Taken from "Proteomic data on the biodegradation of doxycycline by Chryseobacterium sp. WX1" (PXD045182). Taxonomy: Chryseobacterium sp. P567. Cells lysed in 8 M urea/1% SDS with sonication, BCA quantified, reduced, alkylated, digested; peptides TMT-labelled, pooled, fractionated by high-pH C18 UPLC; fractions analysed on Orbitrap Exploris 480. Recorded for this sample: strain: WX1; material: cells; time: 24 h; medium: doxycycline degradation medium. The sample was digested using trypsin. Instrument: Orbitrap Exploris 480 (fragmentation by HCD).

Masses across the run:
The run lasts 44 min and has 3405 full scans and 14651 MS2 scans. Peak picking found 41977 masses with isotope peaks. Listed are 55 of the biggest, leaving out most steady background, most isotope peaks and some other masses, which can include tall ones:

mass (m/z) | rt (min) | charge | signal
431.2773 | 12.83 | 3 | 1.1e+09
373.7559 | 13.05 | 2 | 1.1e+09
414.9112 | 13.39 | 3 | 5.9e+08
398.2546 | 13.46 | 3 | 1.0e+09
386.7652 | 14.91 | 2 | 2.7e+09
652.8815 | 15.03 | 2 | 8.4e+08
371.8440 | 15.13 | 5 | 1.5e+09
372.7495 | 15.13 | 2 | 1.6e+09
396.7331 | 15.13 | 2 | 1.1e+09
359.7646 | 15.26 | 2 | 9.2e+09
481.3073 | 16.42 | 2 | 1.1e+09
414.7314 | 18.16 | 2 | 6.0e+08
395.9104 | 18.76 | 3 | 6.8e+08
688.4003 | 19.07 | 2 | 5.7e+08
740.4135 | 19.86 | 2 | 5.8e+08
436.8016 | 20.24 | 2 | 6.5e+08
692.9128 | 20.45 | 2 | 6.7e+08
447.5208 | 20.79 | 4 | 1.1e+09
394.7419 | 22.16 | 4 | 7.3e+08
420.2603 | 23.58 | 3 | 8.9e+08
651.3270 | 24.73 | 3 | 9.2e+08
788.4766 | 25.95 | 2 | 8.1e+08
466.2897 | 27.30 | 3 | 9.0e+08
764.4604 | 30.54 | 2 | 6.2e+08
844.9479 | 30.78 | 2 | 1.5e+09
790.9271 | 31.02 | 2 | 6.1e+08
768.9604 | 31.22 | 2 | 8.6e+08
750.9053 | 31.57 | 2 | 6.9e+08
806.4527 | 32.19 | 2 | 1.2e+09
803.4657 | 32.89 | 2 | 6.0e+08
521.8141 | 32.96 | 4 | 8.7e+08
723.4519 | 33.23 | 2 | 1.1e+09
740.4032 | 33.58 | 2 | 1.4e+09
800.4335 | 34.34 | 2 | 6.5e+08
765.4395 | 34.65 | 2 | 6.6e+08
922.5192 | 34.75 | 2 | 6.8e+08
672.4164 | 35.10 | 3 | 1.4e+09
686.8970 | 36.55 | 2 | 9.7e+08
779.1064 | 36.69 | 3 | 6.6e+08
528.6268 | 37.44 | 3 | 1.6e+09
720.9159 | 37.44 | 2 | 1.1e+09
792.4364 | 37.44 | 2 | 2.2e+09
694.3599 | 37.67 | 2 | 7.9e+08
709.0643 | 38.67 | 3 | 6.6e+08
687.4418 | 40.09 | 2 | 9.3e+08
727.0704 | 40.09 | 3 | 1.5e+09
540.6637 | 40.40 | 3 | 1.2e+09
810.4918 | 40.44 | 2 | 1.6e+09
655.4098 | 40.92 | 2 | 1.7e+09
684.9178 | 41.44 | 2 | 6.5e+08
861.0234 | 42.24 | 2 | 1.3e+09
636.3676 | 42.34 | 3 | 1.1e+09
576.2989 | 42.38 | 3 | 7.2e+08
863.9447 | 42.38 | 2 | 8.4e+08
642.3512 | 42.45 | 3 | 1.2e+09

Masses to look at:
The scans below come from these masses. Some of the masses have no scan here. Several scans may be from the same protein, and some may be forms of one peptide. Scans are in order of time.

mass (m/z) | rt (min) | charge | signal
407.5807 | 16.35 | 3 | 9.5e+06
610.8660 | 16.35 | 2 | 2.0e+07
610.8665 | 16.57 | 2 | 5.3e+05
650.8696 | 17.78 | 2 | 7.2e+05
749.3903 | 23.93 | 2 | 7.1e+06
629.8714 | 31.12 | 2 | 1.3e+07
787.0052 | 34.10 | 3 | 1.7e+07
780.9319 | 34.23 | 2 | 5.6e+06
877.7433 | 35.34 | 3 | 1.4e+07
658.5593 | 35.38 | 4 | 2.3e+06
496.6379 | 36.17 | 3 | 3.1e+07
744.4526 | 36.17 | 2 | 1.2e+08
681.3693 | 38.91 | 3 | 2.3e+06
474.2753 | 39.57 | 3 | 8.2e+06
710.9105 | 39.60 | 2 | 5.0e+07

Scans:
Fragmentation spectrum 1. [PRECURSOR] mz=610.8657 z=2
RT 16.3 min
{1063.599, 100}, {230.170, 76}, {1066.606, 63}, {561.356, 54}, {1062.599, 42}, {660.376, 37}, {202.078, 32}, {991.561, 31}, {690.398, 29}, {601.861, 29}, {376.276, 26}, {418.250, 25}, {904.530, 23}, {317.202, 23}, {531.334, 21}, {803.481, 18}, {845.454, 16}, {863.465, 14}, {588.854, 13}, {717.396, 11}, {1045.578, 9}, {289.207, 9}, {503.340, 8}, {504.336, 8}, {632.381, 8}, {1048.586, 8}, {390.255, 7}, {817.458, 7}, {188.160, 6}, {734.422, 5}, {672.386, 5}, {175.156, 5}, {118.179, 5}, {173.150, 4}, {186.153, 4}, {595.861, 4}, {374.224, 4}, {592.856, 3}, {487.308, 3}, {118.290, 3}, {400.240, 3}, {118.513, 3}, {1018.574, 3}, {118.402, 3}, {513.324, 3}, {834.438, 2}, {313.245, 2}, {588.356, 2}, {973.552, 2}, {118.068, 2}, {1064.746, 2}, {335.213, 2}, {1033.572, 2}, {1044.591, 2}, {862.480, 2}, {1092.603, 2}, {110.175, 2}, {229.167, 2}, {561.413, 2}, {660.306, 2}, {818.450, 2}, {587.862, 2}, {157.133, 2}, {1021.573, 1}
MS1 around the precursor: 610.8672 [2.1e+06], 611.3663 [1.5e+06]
Fragment assignments: 376.28 y1, 504.34 y2, 561.36 y3, 690.40 y4, 803.48 y5, 904.53 y6, 317.20 b1, 418.25 b2, 531.33 b3, 660.38 b4, 717.40 b5, 845.45 b6, 487.31 y2-17, 672.39 y4-18, 400.24 b2-18, 513.32 b3-18, 289.21 a1, 390.26 a2, 503.34 a3, 632.38 a4, 817.46 a6, 601.86 parent-18^2, 230.17 cleaved tag
Proposed sequence: [TMT6plex]-STLEGQK[TMT6plex] (confident, 99%)
Protein: Efflux transporter outer membrane subunit (EU348_22150, A0A411DTT7, Chryseobacterium indologenes)

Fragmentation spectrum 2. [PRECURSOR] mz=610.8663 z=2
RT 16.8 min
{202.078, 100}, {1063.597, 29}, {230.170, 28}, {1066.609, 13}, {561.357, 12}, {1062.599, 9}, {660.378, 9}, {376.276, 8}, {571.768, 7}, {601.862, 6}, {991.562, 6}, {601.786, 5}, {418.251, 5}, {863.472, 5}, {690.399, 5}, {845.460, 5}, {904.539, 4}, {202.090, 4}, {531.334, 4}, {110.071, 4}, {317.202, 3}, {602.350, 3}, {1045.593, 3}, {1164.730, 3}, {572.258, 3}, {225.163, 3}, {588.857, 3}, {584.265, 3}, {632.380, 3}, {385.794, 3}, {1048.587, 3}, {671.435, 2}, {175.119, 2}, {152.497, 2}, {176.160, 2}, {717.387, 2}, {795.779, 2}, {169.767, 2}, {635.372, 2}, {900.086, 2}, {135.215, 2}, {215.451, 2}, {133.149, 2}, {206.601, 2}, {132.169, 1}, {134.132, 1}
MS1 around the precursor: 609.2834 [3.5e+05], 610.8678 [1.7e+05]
The same precursor as scan 1. The peaks in common include scan 1's b2, b3, b4, b6, y1, y3, y4 and y6.
Fragment assignments: 376.28 y1, 561.36 y3, 690.40 y4, 904.54 y6, 317.20 b1, 418.25 b2, 531.33 b3, 660.38 b4, 845.46 b6, 632.38 a4, 601.86 parent-18^2, 602.35 parent-17^2, 230.17 cleaved tag
Proposed sequence: [TMT6plex]-STLEGQK[TMT6plex] (confident, 98%)
Protein: Efflux transporter outer membrane subunit (EU348_22150, A0A411DTT7, Chryseobacterium indologenes)

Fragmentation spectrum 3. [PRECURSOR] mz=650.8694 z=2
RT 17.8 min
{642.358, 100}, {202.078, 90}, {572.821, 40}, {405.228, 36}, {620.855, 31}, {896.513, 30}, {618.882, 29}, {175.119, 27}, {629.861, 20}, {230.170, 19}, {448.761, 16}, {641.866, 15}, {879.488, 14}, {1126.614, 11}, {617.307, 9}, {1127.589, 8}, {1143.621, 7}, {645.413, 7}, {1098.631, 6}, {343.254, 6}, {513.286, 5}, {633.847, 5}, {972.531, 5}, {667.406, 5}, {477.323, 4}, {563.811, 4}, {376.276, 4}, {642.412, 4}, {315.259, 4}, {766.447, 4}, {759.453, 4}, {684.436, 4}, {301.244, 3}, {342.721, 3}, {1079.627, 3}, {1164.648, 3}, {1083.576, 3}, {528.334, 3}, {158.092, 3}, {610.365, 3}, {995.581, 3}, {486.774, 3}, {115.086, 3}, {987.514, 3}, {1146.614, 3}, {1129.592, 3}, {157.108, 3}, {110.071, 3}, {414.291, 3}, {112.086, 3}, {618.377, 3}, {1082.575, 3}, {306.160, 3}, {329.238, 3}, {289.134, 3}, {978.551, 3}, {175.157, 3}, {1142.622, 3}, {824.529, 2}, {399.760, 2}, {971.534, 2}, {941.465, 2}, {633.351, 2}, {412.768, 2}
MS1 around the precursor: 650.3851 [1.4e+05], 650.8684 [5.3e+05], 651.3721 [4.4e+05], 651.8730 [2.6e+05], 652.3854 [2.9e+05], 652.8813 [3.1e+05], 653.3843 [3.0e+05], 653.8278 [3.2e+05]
Fragment assignments: 175.12 y1, 306.16 y2, 405.23 y3, 617.31 y5, 343.25 b1, 414.29 b2, 528.33 b3, 684.44 b4, 342.72 b4^2, 896.51 b6, 448.76 b6^2, 995.58 b7, 1126.61 b8, 563.81 b8^2, 157.11 y1-18, 158.09 y1-17, 289.13 y2-17, 941.47 y8-17, 667.41 b4-17, 879.49 b6-17, 978.55 b7-17, 315.26 a1, 1098.63 a8, 641.87 parent-18^2, 642.36 parent-17^2, 112.09 imm R-17, 230.17 cleaved tag
Proposed sequence: [TMT6plex]-LANRPDVMR (confident, 99%)
Protein: Efflux transporter outer membrane subunit (EU348_22150, A0A411DTT7, Chryseobacterium indologenes)

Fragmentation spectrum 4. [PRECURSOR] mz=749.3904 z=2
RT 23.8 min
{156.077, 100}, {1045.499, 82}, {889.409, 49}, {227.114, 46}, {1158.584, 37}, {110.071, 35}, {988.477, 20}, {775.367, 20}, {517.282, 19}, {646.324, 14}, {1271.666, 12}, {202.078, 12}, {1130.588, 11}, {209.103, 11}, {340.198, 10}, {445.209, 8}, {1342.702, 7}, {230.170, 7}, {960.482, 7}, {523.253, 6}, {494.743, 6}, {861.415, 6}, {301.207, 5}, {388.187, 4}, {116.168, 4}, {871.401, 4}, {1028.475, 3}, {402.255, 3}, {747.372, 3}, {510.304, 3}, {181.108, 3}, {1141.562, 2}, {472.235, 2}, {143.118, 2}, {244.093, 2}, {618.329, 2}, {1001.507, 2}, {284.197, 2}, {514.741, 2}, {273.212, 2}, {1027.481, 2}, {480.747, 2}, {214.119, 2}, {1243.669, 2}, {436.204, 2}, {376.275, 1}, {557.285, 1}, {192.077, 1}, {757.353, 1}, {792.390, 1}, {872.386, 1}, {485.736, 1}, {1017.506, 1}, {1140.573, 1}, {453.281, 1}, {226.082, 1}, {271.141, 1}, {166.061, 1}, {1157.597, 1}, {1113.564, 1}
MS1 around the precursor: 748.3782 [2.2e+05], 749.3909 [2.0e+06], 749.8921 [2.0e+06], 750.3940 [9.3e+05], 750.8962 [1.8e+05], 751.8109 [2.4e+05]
Fragment assignments: 156.08 y1, 227.11 y2, 340.20 y3, 453.28 y4, 510.30 y5, 301.21 b1, 402.26 b2, 517.28 b3, 646.32 b4, 775.37 b5, 889.41 b6, 988.48 b7, 1045.50 b8, 1158.58 b9, 1271.67 b10, 1342.70 b11, 209.10 y2-18, 757.35 b5-18, 871.40 b6-18, 872.39 b6-17, 1027.48 b8-18, 1028.48 b8-17, 1140.57 b9-18, 1141.56 b9-17, 273.21 a1, 618.33 a4, 747.37 a5, 861.42 a6, 960.48 a7, 1017.51 a8, 1130.59 a9, 1243.67 a10, 214.12 internal NV, 226.08 internal EN-18, 244.09 internal EN, 271.14 internal NVG, 284.20 internal GII, 110.07 imm H, 230.17 cleaved tag
Proposed sequence: [TMT6plex]-ATDEENVGIIAH (confident, 99%)
Protein: Ketoacyl-ACP synthase III (EU348_09125, A0A411DLU5, Chryseobacterium indologenes)

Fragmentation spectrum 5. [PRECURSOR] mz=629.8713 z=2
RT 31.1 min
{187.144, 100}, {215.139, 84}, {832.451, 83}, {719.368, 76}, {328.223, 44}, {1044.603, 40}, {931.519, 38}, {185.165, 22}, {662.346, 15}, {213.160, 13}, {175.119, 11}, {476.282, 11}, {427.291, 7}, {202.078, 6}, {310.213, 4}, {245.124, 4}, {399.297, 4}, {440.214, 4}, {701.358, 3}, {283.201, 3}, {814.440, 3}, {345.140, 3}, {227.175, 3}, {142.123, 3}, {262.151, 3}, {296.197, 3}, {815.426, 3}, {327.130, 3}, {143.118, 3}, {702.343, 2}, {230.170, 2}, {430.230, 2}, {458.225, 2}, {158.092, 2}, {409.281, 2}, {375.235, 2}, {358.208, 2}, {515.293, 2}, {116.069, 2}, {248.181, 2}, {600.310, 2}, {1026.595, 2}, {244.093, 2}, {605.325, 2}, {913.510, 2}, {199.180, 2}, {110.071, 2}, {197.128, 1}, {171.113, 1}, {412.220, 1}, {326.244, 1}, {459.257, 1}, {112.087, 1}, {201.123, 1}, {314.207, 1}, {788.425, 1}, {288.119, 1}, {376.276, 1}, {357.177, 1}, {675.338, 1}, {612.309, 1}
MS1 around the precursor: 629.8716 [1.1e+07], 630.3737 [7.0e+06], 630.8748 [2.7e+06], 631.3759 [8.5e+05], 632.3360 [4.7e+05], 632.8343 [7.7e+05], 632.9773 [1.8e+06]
Fragment assignments: 175.12 y1, 262.15 y2, 375.24 y3, 476.28 y4, 605.33 y5, 662.35 y6, 719.37 y7, 832.45 y8, 931.52 y9, 1044.60 y10, 215.14 b2, 328.22 b3, 427.29 b4, 158.09 y1-17, 245.12 y2-17, 358.21 y3-17, 459.26 y4-17, 701.36 y7-18, 702.34 y7-17, 814.44 y8-18, 815.43 y8-17, 913.51 y9-18, 1026.60 y10-18, 197.13 b2-18, 310.21 b3-18, 409.28 b4-18, 187.14 a2, 399.30 a4, 143.12 internal IG-28, 171.11 internal IG, 185.17 internal LV-28, 199.18 internal IL-28, 201.12 internal LS, 213.16 internal LV, 227.18 internal IL, 244.09 internal GGE, 288.12 internal GET, 326.24 internal ILV, 345.14 internal GGET, 357.18 internal IGGE, 112.09 imm R-17
Proposed sequence: TILVIGGETLSR (confident, 99%)
Protein: Ketoacyl-ACP synthase III (EU348_09125, A0A411DLU5, Chryseobacterium indologenes)

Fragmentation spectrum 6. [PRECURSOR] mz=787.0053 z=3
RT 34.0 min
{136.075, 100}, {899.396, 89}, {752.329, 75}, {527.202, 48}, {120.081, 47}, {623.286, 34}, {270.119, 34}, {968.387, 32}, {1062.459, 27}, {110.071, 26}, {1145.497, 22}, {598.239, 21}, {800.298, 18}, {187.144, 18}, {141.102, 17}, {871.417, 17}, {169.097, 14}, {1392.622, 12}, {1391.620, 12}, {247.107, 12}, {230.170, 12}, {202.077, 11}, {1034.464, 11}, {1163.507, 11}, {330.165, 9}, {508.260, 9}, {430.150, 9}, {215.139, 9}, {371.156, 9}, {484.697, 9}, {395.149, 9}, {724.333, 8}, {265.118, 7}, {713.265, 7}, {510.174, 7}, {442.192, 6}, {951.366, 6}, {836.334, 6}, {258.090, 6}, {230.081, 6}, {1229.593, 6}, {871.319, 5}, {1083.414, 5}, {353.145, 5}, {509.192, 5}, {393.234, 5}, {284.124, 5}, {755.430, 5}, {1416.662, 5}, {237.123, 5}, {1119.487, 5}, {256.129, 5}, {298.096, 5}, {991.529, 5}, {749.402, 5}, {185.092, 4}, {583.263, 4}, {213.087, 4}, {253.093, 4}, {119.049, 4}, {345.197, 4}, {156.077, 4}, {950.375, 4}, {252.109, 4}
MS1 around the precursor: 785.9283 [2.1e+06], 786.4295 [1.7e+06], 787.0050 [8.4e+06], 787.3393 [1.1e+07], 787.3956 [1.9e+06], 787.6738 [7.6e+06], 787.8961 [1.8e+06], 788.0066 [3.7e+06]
Fragment assignments: 270.12 y2, 430.15 y3, 527.20 y4, 598.24 y5, 713.27 y6, 800.30 y7, 968.39 y9, 484.70 y9^2, 1083.41 y10, 393.23 b1, 508.26 b2, 623.29 b3, 752.33 b4, 899.40 b5, 1062.46 b6, 1163.51 b7, 1391.62 b9, 252.11 y2-18, 253.09 y2-17, 509.19 y4-18, 510.17 y4-17, 950.38 y9-18, 951.37 y9-17, 1145.50 b7-18, 724.33 a4, 1034.46 a6, 141.10 internal PA-28, 169.10 internal PA, 185.09 internal DP-28, 187.14 internal TL-28, 213.09 internal DP, 215.14 internal TL, 237.12 internal YT-28, 247.11 internal YT-18, 256.13 internal PAS, 258.09 internal PC[Carbamidomethyl], 265.12 internal YT, 284.12 internal DPA, 298.10 internal C[Carbamidomethyl]H, 330.17 internal TLD, 371.16 internal DPAS, 395.15 internal PC[Carbamidomethyl]H, 442.19 internal PASDA, 110.07 imm H, 120.08 imm F, 136.08 imm Y, 230.17 cleaved tag, 1392.62 b9 13C
Proposed sequence: [TMT6plex]-YDDEFYTLDPASDAPC[Carbamidomethyl]HN (confident, 99%)
Protein: N5-carboxyaminoimidazole ribonucleotide synthase (purK, A0A411DIV0, Chryseobacterium indologenes)

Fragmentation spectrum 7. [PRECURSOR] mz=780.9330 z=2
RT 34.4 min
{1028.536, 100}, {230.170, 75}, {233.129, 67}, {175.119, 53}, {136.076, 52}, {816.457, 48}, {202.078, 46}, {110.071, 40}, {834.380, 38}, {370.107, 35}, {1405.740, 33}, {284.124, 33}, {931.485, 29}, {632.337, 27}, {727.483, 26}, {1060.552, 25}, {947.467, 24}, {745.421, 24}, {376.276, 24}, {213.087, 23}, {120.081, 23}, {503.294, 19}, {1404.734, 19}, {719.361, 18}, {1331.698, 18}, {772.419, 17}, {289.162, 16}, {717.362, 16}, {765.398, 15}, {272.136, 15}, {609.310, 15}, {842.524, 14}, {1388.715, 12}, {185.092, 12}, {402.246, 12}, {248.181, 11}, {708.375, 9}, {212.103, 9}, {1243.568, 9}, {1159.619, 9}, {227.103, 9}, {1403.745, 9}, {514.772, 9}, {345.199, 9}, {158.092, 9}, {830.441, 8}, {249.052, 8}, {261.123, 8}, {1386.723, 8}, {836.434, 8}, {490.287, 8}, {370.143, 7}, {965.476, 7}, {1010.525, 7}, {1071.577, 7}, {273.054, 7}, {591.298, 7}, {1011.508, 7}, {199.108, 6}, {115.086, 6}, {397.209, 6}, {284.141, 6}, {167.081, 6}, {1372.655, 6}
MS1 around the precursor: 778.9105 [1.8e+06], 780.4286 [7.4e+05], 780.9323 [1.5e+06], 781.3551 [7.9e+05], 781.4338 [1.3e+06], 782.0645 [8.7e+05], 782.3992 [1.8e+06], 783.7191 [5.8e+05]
Fragment assignments: 175.12 y1, 289.16 y2, 402.25 y3, 727.48 y6, 1071.58 y9, 490.29 b2, 719.36 b4, 834.38 b5, 947.47 b6, 1060.55 b7, 1159.62 b8, 158.09 y1-17, 272.14 y2-17, 609.31 y10-17^2, 772.42 parent-17^2, 136.08 imm Y, 230.17 cleaved tag
Proposed sequence: [TMT6plex]-PYNDDILVLNR (confident, 99%)
Protein: Non-homologous end joining protein Ku (ku, A0A411DI13, Chryseobacterium indologenes)

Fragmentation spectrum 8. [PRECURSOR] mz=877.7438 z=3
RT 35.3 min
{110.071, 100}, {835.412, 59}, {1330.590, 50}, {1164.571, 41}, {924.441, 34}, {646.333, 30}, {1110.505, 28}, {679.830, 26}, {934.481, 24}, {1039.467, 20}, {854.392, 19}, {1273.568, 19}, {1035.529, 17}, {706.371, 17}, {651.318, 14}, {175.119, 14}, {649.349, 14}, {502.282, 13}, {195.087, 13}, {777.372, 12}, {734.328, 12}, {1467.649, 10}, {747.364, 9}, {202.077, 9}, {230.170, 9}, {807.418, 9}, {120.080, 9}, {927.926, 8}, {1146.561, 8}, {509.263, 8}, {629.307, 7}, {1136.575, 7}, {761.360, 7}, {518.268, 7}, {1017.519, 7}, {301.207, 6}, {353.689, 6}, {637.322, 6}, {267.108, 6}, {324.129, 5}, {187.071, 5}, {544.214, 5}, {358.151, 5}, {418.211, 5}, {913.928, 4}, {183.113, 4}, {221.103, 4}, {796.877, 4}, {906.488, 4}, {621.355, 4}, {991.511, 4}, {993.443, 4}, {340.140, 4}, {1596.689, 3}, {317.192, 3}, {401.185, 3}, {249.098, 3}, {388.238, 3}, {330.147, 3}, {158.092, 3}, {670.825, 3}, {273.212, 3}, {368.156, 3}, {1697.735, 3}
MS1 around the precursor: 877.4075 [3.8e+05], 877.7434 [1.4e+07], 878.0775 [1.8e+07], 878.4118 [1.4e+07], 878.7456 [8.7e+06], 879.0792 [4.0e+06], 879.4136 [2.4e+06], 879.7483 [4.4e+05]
Fragment assignments: 175.12 y1, 317.19 y3, 646.33 y6, 777.37 y7, 924.44 y8, 1039.47 y9, 1110.51 y10, 1273.57 y11, 1330.59 y12, 1467.65 y13, 734.33 y13^2, 1596.69 y14, 1697.74 y15, 301.21 b1, 388.24 b2, 502.28 b3, 649.35 b4, 706.37 b5, 835.41 b6, 934.48 b7, 1035.53 b8, 1164.57 b9, 651.32 b10^2, 679.83 b11^2, 761.36 b12^2, 796.88 b13^2, 854.39 b14^2, 927.93 b15^2, 993.44 b16^2, 158.09 y1-17, 629.31 y6-17, 1017.52 b8-18, 1146.56 b9-18, 670.83 b11-18^2, 273.21 a1, 621.36 a4, 807.42 a6, 906.49 a7, 1136.58 a9, 187.07 internal GE, 195.09 internal HG, 249.10 internal EH-18, 267.11 internal EH, 324.13 internal EHG, 330.15 internal MPT, 358.15 internal HGY, 368.16 internal TEH, 401.19 internal PTMA, 110.07 imm H, 120.08 imm F, 230.17 cleaved tag
Proposed sequence: [TMT6plex]-ASNFGEVTEHGYADFMPTMAAR (confident, 99%)
Protein: Ketoacyl-ACP synthase III (EU348_09125, A0A411DLU5, Chryseobacterium indologenes)

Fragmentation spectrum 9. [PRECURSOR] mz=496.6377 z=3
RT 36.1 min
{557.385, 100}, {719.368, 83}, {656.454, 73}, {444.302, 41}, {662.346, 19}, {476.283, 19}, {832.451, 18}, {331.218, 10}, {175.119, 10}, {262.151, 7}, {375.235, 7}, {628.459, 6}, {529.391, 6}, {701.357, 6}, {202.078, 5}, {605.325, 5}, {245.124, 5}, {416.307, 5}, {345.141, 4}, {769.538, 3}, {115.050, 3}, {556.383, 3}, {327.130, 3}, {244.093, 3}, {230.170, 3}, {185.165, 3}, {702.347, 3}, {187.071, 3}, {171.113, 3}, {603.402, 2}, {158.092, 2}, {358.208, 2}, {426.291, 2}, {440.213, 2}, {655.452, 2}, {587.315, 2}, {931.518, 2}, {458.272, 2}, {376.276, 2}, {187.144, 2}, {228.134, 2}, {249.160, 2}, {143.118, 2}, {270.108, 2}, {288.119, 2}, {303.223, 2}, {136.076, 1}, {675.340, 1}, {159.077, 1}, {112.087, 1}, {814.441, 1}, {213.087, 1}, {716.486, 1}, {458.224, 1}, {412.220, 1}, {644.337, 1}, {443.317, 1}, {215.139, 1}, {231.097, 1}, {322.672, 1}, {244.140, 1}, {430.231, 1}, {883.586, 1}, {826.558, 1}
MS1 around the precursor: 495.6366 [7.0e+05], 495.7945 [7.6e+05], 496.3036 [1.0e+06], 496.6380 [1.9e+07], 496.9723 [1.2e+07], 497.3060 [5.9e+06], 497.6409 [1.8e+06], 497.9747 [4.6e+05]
Against scan 5, the neutral mass is about 229.16 Da heavier. Shared peaks include that scan's y2, y3, y4, y5, y6, y7, y8 and y9. Shifted by that mass: that scan's b2 to 444.30, b3 to 557.39, b4 to 656.45.
Fragment assignments: 175.12 y1, 262.15 y2, 375.24 y3, 476.28 y4, 605.33 y5, 662.35 y6, 719.37 y7, 832.45 y8, 931.52 y9, 331.22 b1, 444.30 b2, 557.39 b3, 656.45 b4, 769.54 b5, 826.56 b6, 883.59 b7, 158.09 y1-17, 244.14 y2-18, 245.12 y2-17, 358.21 y3-17, 458.27 y4-18, 587.32 y5-18, 644.34 y6-18, 322.67 y6-18^2, 701.36 y7-18, 702.35 y7-17, 814.44 y8-18, 426.29 b2-18, 303.22 a1, 416.31 a2, 529.39 a3, 628.46 a4, 115.05 internal GG, 143.12 internal IG-28, 159.08 internal GE-28, 171.11 internal IG, 187.07 internal GE, 187.14 internal TL-28, 213.09 internal ET-18, 215.14 internal TL, 228.13 internal IGG, 231.10 internal ET, 244.09 internal GGE, 270.11 internal GET-18, 288.12 internal GET, 345.14 internal GGET, 112.09 imm R-17, 230.17 cleaved tag
Proposed sequence: [TMT6plex]-TILVIGGETLSR (confident, 99%)
Protein: Ketoacyl-ACP synthase III (EU348_09125, A0A411DLU5, Chryseobacterium indologenes)

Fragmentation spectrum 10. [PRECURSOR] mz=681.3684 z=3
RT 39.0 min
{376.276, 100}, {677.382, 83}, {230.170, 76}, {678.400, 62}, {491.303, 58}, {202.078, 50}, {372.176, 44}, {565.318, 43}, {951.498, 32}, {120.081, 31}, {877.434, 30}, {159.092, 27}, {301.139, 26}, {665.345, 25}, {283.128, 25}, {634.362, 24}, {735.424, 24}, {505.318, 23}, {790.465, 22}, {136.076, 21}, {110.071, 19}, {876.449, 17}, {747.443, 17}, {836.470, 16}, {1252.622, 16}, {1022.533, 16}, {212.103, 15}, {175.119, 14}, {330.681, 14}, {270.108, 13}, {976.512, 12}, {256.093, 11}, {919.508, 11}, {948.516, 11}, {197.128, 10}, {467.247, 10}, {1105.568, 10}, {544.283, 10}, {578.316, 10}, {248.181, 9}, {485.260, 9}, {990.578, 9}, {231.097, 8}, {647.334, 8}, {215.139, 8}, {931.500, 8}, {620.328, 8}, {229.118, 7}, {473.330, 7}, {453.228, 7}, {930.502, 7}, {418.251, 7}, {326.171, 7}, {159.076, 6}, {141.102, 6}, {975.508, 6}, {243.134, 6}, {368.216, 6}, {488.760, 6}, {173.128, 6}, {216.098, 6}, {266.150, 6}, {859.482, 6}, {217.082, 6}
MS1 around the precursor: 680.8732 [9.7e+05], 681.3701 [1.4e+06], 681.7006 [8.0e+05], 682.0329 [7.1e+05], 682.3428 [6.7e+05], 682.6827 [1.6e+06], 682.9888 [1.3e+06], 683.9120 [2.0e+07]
Fragment assignments: 376.28 y1, 491.30 y2, 677.38 y3, 790.47 y4, 919.51 y5, 418.25 b2, 565.32 b3, 678.40 b4, 735.42 b5, 836.47 b6, 951.50 b7, 1022.53 b8, 1252.62 b10, 330.68 y3-17^2, 1105.57 b9-18, 159.08 internal GT, 215.14 internal EI-28, 217.08 internal TD, 231.10 internal TE, 243.13 internal EI, 120.08 imm F, 159.09 imm W, 230.17 cleaved tag
Proposed sequence: [TMT6plex]-STFIGTDATEIWDK[TMT6plex] (confident, 99%)
Protein: SnoaL-like domain-containing protein (EU348_09390, A0A411DM73, Chryseobacterium indologenes)

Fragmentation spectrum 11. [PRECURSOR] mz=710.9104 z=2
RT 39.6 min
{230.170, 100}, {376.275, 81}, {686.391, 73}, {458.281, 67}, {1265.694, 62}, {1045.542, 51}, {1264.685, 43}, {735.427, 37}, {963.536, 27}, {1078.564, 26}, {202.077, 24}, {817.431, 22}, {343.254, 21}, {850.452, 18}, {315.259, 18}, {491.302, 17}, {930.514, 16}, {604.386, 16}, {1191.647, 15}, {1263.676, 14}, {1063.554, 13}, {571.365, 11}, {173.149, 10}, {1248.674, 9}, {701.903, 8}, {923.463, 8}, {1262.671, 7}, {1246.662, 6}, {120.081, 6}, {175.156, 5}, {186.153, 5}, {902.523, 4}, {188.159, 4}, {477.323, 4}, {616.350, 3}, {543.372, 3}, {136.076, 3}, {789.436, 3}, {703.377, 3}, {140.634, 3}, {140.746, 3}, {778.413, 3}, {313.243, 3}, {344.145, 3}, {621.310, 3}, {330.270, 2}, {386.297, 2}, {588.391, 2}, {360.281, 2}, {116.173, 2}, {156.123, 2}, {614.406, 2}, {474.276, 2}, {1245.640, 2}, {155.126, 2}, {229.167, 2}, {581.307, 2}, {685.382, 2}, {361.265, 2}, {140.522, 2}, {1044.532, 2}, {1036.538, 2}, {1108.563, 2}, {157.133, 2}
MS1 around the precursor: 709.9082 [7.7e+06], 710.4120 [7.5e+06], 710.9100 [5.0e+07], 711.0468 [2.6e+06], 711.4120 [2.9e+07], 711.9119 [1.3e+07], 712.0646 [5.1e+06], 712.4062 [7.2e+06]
Fragment assignments: 376.28 y1, 491.30 y2, 604.39 y3, 735.43 y4, 850.45 y5, 963.54 y6, 1078.56 y7, 343.25 b1, 458.28 b2, 571.37 b3, 686.39 b4, 817.43 b5, 930.51 b6, 1045.54 b7, 474.28 y2-17, 315.26 a1, 543.37 a3, 789.44 a5, 902.52 a6, 701.90 parent-18^2, 344.15 internal DLD, 230.17 cleaved tag
Proposed sequence: [TMT6plex]-LDLDMLDK[TMT6plex] (confident, 99%)
Protein: Non-homologous end joining protein Ku (ku, A0A411DI13, Chryseobacterium indologenes)

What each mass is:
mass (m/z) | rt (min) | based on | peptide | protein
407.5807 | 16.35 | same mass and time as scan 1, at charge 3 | [TMT6plex]-STLEGQK[TMT6plex] | Efflux transporter outer membrane subunit (A0A411DTT7)
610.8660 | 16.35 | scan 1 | [TMT6plex]-STLEGQK[TMT6plex] | Efflux transporter outer membrane subunit (A0A411DTT7)
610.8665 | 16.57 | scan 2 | [TMT6plex]-STLEGQK[TMT6plex] | Efflux transporter outer membrane subunit (A0A411DTT7)
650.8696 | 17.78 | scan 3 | [TMT6plex]-LANRPDVMR | Efflux transporter outer membrane subunit (A0A411DTT7)
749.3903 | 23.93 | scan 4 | [TMT6plex]-ATDEENVGIIAH | Ketoacyl-ACP synthase III (A0A411DLU5)
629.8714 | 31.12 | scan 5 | TILVIGGETLSR | Ketoacyl-ACP synthase III (A0A411DLU5)
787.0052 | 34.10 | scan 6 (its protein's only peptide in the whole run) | [TMT6plex]-YDDEFYTLDPASDAPC[Carbamidomethyl]HN | purK (rests on one peptide)
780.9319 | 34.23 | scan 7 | [TMT6plex]-PYNDDILVLNR | Non-homologous end joining protein Ku (A0A411DI13)
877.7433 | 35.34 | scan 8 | [TMT6plex]-ASNFGEVTEHGYADFMPTMAAR | Ketoacyl-ACP synthase III (A0A411DLU5)
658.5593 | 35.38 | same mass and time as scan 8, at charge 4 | [TMT6plex]-ASNFGEVTEHGYADFMPTMAAR | Ketoacyl-ACP synthase III (A0A411DLU5)
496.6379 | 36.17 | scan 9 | [TMT6plex]-TILVIGGETLSR | Ketoacyl-ACP synthase III (A0A411DLU5)
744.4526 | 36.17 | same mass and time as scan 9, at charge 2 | [TMT6plex]-TILVIGGETLSR | Ketoacyl-ACP synthase III (A0A411DLU5)
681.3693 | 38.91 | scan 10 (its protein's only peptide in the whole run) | [TMT6plex]-STFIGTDATEIWDK[TMT6plex] | SnoaL-like domain-containing protein (A0A411DM73) (rests on one peptide)
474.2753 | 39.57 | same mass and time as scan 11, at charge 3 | [TMT6plex]-LDLDMLDK[TMT6plex] | Non-homologous end joining protein Ku (A0A411DI13)
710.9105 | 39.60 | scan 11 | [TMT6plex]-LDLDMLDK[TMT6plex] | Non-homologous end joining protein Ku (A0A411DI13)

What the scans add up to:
- Scans 1, 2 and 3: 2 peptides of Efflux transporter outer membrane subunit (EU348_22150, A0A411DTT7, Chryseobacterium indologenes). These scans cover residues 269-275 and 289-297 of its 471 residues.
- Scans 4, 5, 8 and 9: 3 peptides of Ketoacyl-ACP synthase III (EU348_09125, A0A411DLU5, Chryseobacterium indologenes). These scans cover residues 93-114, 156-167 and 190-201 of its 357 residues.
- Scans 7 and 11: 2 peptides of Non-homologous end joining protein Ku (ku, A0A411DI13, Chryseobacterium indologenes). These scans cover residues 29-36 and 152-162 of its 261 residues.